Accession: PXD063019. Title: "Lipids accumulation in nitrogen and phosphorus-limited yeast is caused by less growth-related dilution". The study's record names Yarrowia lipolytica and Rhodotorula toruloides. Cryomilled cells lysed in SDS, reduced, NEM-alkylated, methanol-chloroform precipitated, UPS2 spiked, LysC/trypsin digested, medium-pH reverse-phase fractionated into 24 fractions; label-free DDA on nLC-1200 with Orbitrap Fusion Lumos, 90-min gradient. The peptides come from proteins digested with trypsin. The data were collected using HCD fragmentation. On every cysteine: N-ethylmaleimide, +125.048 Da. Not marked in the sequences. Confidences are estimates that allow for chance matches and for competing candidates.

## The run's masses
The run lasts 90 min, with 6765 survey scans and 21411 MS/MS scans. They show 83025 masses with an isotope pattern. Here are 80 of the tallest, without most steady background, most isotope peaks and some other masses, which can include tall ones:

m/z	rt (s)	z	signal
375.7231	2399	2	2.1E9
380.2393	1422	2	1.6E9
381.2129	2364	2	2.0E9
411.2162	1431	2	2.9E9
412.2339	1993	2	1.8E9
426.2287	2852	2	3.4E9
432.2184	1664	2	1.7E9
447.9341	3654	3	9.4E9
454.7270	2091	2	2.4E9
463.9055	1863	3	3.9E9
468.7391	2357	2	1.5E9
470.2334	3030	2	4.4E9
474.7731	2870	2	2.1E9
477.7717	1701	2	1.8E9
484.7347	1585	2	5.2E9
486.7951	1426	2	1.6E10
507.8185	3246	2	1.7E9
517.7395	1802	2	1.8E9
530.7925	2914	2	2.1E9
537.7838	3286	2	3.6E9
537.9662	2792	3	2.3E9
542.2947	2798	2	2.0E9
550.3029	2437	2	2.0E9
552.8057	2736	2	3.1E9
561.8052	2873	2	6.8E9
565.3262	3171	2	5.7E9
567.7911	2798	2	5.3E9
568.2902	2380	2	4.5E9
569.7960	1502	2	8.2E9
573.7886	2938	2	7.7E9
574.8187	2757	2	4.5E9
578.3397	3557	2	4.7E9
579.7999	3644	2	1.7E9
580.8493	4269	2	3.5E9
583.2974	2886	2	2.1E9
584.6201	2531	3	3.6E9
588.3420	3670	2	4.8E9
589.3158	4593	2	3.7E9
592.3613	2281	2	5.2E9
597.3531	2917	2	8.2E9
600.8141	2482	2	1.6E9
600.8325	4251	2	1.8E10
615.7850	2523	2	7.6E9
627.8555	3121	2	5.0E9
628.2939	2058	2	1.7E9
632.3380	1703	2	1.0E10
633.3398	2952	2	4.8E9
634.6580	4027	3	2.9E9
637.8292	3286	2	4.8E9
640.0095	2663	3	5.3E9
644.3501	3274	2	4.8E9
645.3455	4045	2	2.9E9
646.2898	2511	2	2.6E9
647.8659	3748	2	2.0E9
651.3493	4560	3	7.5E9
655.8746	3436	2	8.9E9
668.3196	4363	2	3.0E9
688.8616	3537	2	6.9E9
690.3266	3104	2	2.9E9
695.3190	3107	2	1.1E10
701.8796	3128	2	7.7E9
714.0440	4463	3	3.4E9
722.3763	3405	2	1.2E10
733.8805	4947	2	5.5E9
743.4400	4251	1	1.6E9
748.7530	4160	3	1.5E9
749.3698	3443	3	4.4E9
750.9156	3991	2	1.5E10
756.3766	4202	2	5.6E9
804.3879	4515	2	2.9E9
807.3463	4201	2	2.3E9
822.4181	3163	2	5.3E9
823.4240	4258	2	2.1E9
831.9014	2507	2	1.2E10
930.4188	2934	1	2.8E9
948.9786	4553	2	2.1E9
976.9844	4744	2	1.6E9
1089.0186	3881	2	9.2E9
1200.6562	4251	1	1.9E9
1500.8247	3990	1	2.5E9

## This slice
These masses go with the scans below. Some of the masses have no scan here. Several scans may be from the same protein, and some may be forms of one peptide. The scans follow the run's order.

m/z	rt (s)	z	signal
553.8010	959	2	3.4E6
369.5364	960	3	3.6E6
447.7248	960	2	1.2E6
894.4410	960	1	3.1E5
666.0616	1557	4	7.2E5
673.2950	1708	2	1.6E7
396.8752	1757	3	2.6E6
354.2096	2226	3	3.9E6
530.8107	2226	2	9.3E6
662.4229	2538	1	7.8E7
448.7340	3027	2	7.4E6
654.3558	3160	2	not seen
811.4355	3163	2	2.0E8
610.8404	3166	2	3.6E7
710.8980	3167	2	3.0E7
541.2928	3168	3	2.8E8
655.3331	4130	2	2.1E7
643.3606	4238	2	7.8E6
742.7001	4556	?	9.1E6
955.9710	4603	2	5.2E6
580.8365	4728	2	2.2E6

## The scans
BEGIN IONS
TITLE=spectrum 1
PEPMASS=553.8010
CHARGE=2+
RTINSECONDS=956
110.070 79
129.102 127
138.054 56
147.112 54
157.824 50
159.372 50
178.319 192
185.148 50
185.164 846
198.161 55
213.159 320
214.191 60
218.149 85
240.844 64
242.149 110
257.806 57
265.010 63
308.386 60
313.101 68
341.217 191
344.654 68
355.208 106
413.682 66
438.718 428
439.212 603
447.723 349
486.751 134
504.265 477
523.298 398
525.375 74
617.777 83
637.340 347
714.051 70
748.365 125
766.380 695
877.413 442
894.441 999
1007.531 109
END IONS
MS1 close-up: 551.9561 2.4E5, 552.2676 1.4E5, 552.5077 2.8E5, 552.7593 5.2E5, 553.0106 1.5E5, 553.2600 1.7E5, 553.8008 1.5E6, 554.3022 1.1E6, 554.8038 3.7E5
Sequence: VLQENPAHAK (99%)
Peak labels: 894.44 y8, 185.16 a2, 766.38 y7, 439.21 y8-NH3++, 504.27 y9++, 877.41 y8-NH3, 438.72 y8-H2O++, 523.30 y5, 447.72 y8++, 637.34 y6, 213.16 b2, 341.22 b3, 129.10 y1-H2O, 748.37 y7-H2O, 242.15 int(LQ), 1007.53 y9, 355.21 y3, 218.15 y2, 110.07 H immonium, 147.11 y1

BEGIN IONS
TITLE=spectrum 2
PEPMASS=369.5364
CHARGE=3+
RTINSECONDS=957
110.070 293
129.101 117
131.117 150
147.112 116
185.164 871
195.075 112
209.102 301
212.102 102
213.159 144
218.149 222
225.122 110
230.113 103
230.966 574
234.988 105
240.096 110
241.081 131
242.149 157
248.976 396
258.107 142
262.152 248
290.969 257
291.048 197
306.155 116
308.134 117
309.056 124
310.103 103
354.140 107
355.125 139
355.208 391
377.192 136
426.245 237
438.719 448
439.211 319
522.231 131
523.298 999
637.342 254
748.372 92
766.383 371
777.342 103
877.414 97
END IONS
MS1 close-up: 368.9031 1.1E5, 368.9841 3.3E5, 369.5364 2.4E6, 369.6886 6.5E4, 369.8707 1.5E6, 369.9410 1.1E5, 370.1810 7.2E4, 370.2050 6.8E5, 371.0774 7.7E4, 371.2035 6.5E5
The same neutral mass as scan 1, at another charge and at about the same time. The peaks in common include scan 1's b2, y1, y2, y3, y5, y6 and y7.
Sequence: VLQENPAHAK (99%)
Peak labels: 523.30 y5, 185.16 a2, 438.72 y8-H2O++, 355.21 y3, 766.38 y7, 439.21 y8-NH3++, 209.10 int(AH), 110.07 H immonium, 637.34 y6, 262.15 y5++, 426.25 y4, 218.15 y2, 242.15 int(LQ), 213.16 b2, 258.11 int(QE), 377.19 int(PAHA), 129.10 y1-H2O, 147.11 y1, 306.16 int(PAH), 240.10 int(QE-H2O), 230.11 int(QE-CO), 212.10 int(NP), 877.41 y8-NH3, 748.37 y7-H2O

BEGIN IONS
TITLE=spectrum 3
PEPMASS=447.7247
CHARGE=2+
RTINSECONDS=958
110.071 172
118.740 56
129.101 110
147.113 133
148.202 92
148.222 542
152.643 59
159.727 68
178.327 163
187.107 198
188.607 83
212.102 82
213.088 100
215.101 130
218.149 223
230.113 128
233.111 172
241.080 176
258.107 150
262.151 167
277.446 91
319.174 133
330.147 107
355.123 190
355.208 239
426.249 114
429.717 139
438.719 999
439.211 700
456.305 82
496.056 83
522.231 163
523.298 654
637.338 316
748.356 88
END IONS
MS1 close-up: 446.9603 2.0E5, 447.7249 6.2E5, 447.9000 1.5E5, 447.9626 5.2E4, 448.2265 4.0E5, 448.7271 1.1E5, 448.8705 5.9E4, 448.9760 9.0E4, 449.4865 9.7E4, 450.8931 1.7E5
Against scan 2, this peptide measures about 212.15 Da lighter. The two peak together, so the shorter may have broken off the longer in the ion source. Shared peaks include that scan's y1, y2, y3, y4, y5, y5++ and y6.
Sequence: QENPAHAK (99%)
Peak labels: 438.72 prec-H2O++, 439.21 prec-NH3++, 523.30 y5, 637.34 y6, 355.21 y3, 218.15 y2, 355.12 b3-NH3, 241.08 b2-NH3, 110.07 H immonium, 262.15 y5++, 522.23 b5-H2O, 258.11 b2, 147.11 y1, 319.17 y6++, 230.11 a2, 426.25 y4, 129.10 y1-H2O, 330.15 b6-H2O++, 212.10 int(NP)

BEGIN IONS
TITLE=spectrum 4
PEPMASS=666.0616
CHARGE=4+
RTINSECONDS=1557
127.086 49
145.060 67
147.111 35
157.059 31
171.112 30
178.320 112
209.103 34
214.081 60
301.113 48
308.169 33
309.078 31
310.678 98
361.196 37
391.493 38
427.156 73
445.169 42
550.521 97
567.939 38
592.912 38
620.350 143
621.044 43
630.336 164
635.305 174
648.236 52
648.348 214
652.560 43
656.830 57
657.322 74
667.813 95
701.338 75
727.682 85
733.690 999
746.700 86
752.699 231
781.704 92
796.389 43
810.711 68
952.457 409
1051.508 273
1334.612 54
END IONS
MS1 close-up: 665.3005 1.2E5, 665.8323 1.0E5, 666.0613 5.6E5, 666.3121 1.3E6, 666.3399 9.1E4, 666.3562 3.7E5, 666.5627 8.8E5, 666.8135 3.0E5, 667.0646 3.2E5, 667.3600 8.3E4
Sequence: SGSSSGPPTPSQEKPEEEETPGYRK (90%)
Peak labels: 733.69 y19+++, 952.46 y16++, 1051.51 y18++, 752.70 y20+++, 635.31 y16+++, 620.35 y5, 310.68 y5++, 667.81 y11++, 781.70 y21+++, 701.34 y18+++, 810.71 y22+++, 145.06 b2, 214.08 b3-H2O, 1334.61 y11, 301.11 b4-H2O, 796.39 y13++, 445.17 b6-H2O, 147.11 y1

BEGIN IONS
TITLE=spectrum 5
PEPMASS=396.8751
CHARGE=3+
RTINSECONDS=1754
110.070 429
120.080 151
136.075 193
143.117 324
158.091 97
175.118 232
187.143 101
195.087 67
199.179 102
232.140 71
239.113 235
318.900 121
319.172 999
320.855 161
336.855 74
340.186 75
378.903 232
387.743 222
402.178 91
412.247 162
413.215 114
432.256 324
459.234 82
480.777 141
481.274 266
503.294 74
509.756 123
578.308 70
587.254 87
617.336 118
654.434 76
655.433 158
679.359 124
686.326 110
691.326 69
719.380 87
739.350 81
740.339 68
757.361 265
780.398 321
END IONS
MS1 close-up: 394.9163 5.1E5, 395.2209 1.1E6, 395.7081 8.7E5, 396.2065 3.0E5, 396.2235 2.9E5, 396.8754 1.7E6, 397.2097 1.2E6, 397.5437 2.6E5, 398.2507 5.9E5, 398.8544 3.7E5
Sequence: GLTHYNALSGR (99%)
Peak labels: 319.17 y3, 110.07 H immonium, 143.12 a2, 432.26 y4, 780.40 y7, 757.36 b7, 239.11 int(TH), 175.12 y1, 136.08 Y immonium, 509.76 y9++, 617.34 y6, 686.33 b6, 158.09 y1-NH3, 402.18 int(THY), 459.23 y8++, 739.35 b7-H2O, 503.29 y5, 232.14 y2, 740.34 b7-NH3

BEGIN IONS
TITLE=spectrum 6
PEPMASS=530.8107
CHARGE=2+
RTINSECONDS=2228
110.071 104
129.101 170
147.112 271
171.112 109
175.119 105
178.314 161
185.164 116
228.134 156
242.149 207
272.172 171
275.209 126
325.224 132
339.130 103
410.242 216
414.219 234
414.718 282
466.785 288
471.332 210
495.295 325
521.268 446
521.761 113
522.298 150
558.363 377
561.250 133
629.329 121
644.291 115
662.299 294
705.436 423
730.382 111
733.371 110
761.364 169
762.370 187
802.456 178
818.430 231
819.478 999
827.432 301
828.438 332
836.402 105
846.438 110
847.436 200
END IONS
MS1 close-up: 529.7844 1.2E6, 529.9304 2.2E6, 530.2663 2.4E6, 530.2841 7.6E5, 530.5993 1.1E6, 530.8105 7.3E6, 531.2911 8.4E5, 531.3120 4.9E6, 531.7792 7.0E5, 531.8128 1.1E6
Sequence: AGINFSPVKK (99%)
Peak labels: 819.48 y7, 705.44 y6, 558.36 y5, 495.30 y9++, 466.79 y8++, 147.11 y1, 410.24 y7++, 471.33 y4, 242.15 b3, 802.46 y7-NH3, 129.10 y1-H2O, 228.13 int(IN), 522.30 prec-NH3++, 325.22 int(PVK), 275.21 y2, 171.11 int(GI)

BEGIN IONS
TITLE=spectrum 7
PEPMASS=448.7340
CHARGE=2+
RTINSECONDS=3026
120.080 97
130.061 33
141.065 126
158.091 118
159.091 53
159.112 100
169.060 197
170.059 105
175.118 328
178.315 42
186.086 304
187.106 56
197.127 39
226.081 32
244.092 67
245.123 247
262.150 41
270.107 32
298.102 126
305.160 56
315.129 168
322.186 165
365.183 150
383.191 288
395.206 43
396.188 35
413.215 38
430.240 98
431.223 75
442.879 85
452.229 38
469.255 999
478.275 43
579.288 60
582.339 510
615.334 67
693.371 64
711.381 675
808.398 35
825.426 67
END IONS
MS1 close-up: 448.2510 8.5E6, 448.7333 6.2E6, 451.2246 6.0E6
Sequence: ANEIFFR (98%)
Peak labels: 469.26 y3, 711.38 y5, 582.34 y4, 175.12 y1, 186.09 b2, 169.06 b2-NH3, 315.13 b3, 322.19 y2, 298.10 b3-NH3, 158.09 a2, 120.08 F immonium, 825.43 y6, 244.09 int(NE), 693.37 y5-H2O, 305.16 y2-NH3, 452.23 y3-NH3, 413.22 y6++, 808.40 y6-NH3, 226.08 int(NE-H2O)

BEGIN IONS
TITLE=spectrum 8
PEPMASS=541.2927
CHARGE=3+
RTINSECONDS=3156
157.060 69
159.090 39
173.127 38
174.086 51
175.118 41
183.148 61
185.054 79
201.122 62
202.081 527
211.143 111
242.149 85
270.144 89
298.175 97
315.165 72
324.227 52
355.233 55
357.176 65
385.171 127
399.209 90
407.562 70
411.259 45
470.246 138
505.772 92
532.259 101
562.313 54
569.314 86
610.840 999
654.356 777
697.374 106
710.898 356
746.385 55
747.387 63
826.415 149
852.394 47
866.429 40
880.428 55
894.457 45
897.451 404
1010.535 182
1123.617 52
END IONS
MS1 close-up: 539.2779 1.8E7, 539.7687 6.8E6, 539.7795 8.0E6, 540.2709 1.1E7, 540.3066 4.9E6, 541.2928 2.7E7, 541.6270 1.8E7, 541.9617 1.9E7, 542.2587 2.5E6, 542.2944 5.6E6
Sequence: SNISPLIAEQVASHR (99%)
Peak labels: 610.84 y11++, 654.36 y12++, 202.08 b2, 897.45 y8, 710.90 y13++, 1010.54 y9, 826.42 y7, 470.25 y4, 385.17 b4-NH3, 211.14 int(PL), 697.37 y6, 298.18 int(ISP), 505.77 y9++, 399.21 y3, 569.31 y5, 185.05 b2-NH3, 315.17 b3, 357.18 int(EQV), 201.12 int(IS), 183.15 int(PL-CO), 880.43 y8-NH3, 562.31 y10++, 324.23 int(PLI), 1123.62 y10, 174.09 a2, 411.26 int(ISPL), 175.12 y1, 173.13 int(IS-CO)

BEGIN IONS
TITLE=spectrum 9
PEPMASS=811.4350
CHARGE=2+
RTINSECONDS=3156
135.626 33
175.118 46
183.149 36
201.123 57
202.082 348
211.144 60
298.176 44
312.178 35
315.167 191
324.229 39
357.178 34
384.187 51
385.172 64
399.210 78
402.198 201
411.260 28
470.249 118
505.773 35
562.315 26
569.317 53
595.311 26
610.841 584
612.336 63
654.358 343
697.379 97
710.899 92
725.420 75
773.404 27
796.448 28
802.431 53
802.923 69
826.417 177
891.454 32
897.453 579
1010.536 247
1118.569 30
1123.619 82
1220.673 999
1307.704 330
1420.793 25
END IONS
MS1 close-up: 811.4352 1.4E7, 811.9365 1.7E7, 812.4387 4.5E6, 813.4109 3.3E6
The same neutral mass as scan 8, in a different charge state and at about the same time. Recurring here: that scan's y8, y9, y9++, y10, y10++, y11++, y12++ and y13++.
Sequence: SNISPLIAEQVASHR (99%)
Peak labels: 1220.67 y11, 610.84 y11++, 897.45 y8, 202.08 b2, 654.36 y12++, 1307.70 y12, 1010.54 y9, 402.20 b4, 315.17 b3, 826.42 y7, 470.25 y4, 697.38 y6, 710.90 y13++, 1123.62 y10, 399.21 y3, 725.42 b7, 802.92 prec-NH3++, 385.17 b4-NH3, 612.34 b6, 211.14 int(PL), 201.12 int(IS), 569.32 y5, 802.43 prec-H2O++, 384.19 b4-H2O, 175.12 y1, 298.18 int(ISP), 324.23 int(PLI), 183.15 int(PL-CO), 312.18 y2, 505.77 y9++, 357.18 int(EQV), 411.26 int(ISPL), 562.32 y10++, 595.31 b6-NH3, 1420.79 y13

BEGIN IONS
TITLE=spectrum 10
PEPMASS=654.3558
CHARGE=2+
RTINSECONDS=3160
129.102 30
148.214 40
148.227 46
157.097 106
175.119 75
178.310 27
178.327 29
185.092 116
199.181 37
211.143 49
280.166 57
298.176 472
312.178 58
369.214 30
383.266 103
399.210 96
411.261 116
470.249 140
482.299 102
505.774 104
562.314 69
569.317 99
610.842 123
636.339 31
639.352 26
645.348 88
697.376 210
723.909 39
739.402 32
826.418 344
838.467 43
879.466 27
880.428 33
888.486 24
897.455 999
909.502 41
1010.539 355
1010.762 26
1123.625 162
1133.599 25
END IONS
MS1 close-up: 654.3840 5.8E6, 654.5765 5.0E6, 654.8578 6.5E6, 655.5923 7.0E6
Against scan 9, this peptide measures about 314.16 Da lighter. Recurring here: scan 9's y6, y7, y8, y9, y9++, y10, y10++ and y11++. Shifted by that mass: scan 9's b6 to 298.18 (b3 here), b7 to 411.26 (b4 here).
Sequence: SPLIAEQVASHR (99%)
Peak labels: 897.46 y8, 298.18 b3, 1010.54 y9, 826.42 y7, 697.38 y6, 1123.63 y10, 470.25 y4, 610.84 y11++, 411.26 b4, 185.09 b2, 157.10 a2, 505.77 y9++, 383.27 a4, 482.30 b5, 569.32 y5, 399.21 y3, 645.35 prec-H2O++, 175.12 y1, 562.31 y10++, 312.18 y2, 280.17 b3-H2O, 211.14 int(PL), 838.47 b8, 909.50 b9, 880.43 y8-NH3, 739.40 b7, 1133.60 b11

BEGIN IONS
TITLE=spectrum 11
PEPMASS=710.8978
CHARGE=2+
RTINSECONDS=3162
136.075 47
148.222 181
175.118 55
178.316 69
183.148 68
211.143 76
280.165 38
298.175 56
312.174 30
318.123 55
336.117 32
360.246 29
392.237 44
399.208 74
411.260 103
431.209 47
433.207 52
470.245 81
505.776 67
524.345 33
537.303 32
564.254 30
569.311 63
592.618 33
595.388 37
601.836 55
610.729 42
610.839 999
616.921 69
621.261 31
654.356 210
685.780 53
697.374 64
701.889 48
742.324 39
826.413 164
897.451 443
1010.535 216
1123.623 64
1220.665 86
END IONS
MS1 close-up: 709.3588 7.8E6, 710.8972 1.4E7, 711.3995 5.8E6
Against scan 10, this peptide measures about 113.08 Da heavier. Shared peaks include scan 10's y5, y6, y7, y8, y9, y9++, y10 and y11++. Shifted by that mass: scan 10's b2 to 298.18 (b3 here), b3 to 411.26 (b4 here), b4 to 524.35 (b5 here), b5 to 595.39 (b6 here).
Sequence: ISPLIAEQVASHR (99%)
Peak labels: 610.84 y11++, 897.45 y8, 1010.54 y9, 654.36 y12++, 826.41 y7, 411.26 b4, 1220.67 y11, 470.25 y4, 211.14 int(PL), 399.21 y3, 183.15 int(PL-CO), 505.78 y9++, 697.37 y6, 1123.62 y10, 569.31 y5, 298.18 b3, 601.84 y11-H2O++, 175.12 y1, 701.89 prec-H2O++, 280.17 b3-H2O, 595.39 b6, 524.35 b5, 312.17 y2

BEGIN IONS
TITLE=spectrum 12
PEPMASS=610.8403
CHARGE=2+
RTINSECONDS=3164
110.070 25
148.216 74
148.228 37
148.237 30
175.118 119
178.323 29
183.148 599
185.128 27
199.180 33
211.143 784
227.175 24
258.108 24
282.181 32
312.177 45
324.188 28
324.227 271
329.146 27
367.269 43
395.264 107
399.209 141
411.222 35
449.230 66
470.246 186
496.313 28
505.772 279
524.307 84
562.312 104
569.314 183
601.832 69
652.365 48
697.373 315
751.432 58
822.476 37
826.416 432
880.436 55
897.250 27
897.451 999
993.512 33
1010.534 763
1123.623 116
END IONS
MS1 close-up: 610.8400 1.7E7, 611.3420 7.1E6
Relative to scan 10, this peptide measures about 87.03 Da lighter. Recurring here: that scan's y5, y6, y7, y8, y9, y9++, y10 and y10++. Shifted by that mass: scan 10's b3 to 211.14 (b2 here), b4 to 324.23 (b3 here), b5 to 395.26 (b4 here), b7 to 652.37 (b6 here), b8 to 751.43 (b7 here).
Sequence: PLIAEQVASHR (99%)
Peak labels: 897.45 y8, 211.14 b2, 1010.53 y9, 183.15 a2, 826.42 y7, 697.37 y6, 505.77 y9++, 324.23 b3, 470.25 y4, 569.31 y5, 399.21 y3, 175.12 y1, 1123.62 y10, 395.26 b4, 562.31 y10++, 524.31 b5, 601.83 prec-H2O++, 449.23 y8++, 751.43 b7, 652.37 b6, 312.18 y2, 367.27 a4, 822.48 b8, 993.51 y9-NH3, 199.18 int(LI-CO), 496.31 a5, 185.13 int(IA), 329.15 int(AEQ), 110.07 H immonium, 227.18 int(LI), 258.11 int(EQ)

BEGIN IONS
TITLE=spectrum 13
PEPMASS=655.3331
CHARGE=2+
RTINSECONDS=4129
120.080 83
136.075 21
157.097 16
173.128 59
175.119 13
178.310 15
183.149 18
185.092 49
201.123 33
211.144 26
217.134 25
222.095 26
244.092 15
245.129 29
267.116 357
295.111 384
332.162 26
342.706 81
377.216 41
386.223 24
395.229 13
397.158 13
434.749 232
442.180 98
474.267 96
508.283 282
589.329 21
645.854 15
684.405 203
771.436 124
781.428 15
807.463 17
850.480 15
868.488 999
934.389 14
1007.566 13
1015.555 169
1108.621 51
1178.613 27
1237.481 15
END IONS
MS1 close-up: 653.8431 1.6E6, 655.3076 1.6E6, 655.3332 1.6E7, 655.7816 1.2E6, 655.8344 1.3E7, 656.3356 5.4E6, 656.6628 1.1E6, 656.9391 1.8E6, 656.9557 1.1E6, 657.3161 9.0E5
Sequence: MYFPSPLPTTR (99%)
Peak labels: 868.49 y8, 295.11 b2, 267.12 a2, 508.28 y9++, 434.75 y8++, 684.41 y6, 1015.56 y9, 771.44 y7, 442.18 b3, 474.27 y4, 120.08 F immonium, 342.71 y6++, 185.09 int(PS), 377.22 y3, 245.13 int(FP), 1178.61 y10, 211.14 int(PL), 332.16 int(FPS), 217.13 int(FP-CO), 386.22 y7++, 136.08 Y immonium, 183.15 int(PL-CO), 157.10 int(PS-CO), 850.48 y8-H2O, 175.12 y1, 395.23 int(PSPL)

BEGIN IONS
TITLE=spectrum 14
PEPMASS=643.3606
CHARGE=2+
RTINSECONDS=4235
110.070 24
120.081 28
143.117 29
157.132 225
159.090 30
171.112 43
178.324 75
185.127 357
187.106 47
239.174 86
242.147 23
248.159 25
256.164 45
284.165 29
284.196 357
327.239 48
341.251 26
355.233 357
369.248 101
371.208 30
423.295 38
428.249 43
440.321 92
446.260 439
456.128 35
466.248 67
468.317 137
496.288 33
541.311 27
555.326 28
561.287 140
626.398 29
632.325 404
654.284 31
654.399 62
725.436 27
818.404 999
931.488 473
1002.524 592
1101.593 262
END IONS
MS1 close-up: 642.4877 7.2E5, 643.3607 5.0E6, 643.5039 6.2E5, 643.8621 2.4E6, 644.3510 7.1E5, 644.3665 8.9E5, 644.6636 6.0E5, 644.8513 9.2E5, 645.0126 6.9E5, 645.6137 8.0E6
Sequence: ALVALWADPTTK (99%)
Peak labels: 818.40 y7, 1002.52 y9, 931.49 y8, 446.26 y4, 632.33 y6, 185.13 b2, 284.20 b3, 355.23 b4, 1101.59 y10, 157.13 a2, 561.29 y5, 468.32 b5, 440.32 a5, 466.25 y8++, 654.40 b6, 327.24 a4, 171.11 int(VA), 428.25 y4-H2O, 159.09 W immonium, 371.21 int(ALW), 626.40 a6, 143.12 int(VA-CO), 725.44 b7, 248.16 y2

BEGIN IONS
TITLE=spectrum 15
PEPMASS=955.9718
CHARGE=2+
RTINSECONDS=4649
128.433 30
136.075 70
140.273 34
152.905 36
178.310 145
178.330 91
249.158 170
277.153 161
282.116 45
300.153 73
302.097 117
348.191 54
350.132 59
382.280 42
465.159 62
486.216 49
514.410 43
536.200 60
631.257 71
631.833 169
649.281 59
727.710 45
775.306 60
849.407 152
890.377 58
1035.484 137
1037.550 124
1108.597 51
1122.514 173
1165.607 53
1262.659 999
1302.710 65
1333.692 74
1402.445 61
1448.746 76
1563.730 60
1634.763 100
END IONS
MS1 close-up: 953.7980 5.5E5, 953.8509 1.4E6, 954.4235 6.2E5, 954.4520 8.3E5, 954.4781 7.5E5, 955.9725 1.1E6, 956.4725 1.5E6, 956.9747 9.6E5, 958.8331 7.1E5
Sequence: IYADDAPGASDYADILLK (90%)
Peak labels: 1262.66 y12, 249.16 a2, 631.83 y12++, 277.15 b2, 1037.55 y9, 302.10 int(ADD), 1333.69 y13, 300.15 int(ADI), 136.08 Y immonium, 465.16 int(YADD), 1563.73 y15, 350.13 int(YAD), 649.28 b6, 348.19 b3, 1165.61 y11, 1108.60 y10

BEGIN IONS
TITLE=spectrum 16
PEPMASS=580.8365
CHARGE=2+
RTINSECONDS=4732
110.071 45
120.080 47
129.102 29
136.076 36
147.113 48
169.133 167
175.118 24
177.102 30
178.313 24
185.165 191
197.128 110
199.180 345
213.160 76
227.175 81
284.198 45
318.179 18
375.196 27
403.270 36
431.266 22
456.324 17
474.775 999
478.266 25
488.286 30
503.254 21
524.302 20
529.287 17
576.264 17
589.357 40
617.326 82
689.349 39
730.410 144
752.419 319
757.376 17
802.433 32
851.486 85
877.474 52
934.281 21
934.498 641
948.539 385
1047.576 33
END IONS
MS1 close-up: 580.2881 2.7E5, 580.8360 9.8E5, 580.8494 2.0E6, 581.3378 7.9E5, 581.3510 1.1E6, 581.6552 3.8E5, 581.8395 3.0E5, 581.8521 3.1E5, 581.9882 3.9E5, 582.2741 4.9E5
Sequence: LIGFIELAER (99%)
Peak labels: 934.50 y8, 199.18 a2, 730.41 y6, 617.33 y5, 227.18 b2, 877.47 y7, 120.08 F immonium, 284.20 b3, 403.27 a4, 1047.58 y9, 488.29 y4, 375.20 y3, 175.12 y1, 431.27 b4, 524.30 y9++, 318.18 int(IGF)

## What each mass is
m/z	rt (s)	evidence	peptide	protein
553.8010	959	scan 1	VLQENPAHAK	FGENESH: predicted gene_6.66 protein (A0A0K3CEE3)
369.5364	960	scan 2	VLQENPAHAK	FGENESH: predicted gene_6.66 protein (A0A0K3CEE3)
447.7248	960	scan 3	QENPAHAK	FGENESH: predicted gene_6.66 protein (A0A0K3CEE3)
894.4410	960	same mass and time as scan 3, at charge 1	QENPAHAK	FGENESH: predicted gene_6.66 protein (A0A0K3CEE3)
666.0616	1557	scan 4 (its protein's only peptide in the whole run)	SGSSSGPPTPSQEKPEEEETPGYRK	Uncharacterized protein (A0A0K3CB10) (rests on one peptide)
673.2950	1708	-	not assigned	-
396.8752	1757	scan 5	GLTHYNALSGR	BY PROTMAP: gi|647395296|emb|CDR36603.1| RHTO0S02e04346g1_1 [Rhodosporidium toruloides] (A0A0K3CI53)
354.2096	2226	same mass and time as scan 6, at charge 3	AGINFSPVKK	RHTO0S02e06084g1_1 (A0A061APR7)
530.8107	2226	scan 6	AGINFSPVKK	RHTO0S02e06084g1_1 (A0A061APR7)
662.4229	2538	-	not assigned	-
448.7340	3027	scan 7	ANEIFFR	FGENESH: predicted gene_6.66 protein (A0A0K3CEE3)
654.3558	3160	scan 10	SPLIAEQVASHR	RHTO0S02e06084g1_1 (A0A061APR7)
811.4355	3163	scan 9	SNISPLIAEQVASHR	RHTO0S02e06084g1_1 (A0A061APR7)
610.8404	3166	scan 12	PLIAEQVASHR	RHTO0S02e06084g1_1 (A0A061APR7)
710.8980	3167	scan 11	ISPLIAEQVASHR	RHTO0S02e06084g1_1 (A0A061APR7)
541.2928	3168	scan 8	SNISPLIAEQVASHR	RHTO0S02e06084g1_1 (A0A061APR7)
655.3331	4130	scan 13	MYFPSPLPTTR	BY PROTMAP: gi|647395296|emb|CDR36603.1| RHTO0S02e04346g1_1 [Rhodosporidium toruloides] (A0A0K3CI53)
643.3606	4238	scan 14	ALVALWADPTTK	G-protein alpha subunit-domain containing protein (A0A2T0A616)
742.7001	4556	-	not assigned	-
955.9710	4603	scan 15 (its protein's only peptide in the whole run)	IYADDAPGASDYADILLK	RNA binding protein (A0A2T0AEX6) (rests on one peptide)
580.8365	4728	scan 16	LIGFIELAER	RHTO0S02e06084g1_1 (A0A061APR7)

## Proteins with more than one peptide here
- Scans 1, 2, 3 and 7: 3 peptides of FGENESH: predicted gene_6.66 protein (FGENESH: predicted gene_6.66, A0A0K3CEE3). These scans cover residues 210-216 and 274-283 of its 1054 residues.
- Scans 5 and 13: 2 peptides of BY PROTMAP: gi|647395296|emb|CDR36603.1| RHTO0S02e04346g1_1 [Rhodosporidium toruloides] (FGENESH: predicted gene_8.364, A0A0K3CI53). These scans cover residues 1-11 and 677-687 of its 1215 residues.
- Scans 6, 8, 9, 10, 11, 12 and 16: 6 peptides of RHTO0S02e06084g1_1 (RHTO0S_02e06084g, A0A061APR7). These scans cover residues 76-85, 209-223 and 433-442 of its 604 residues.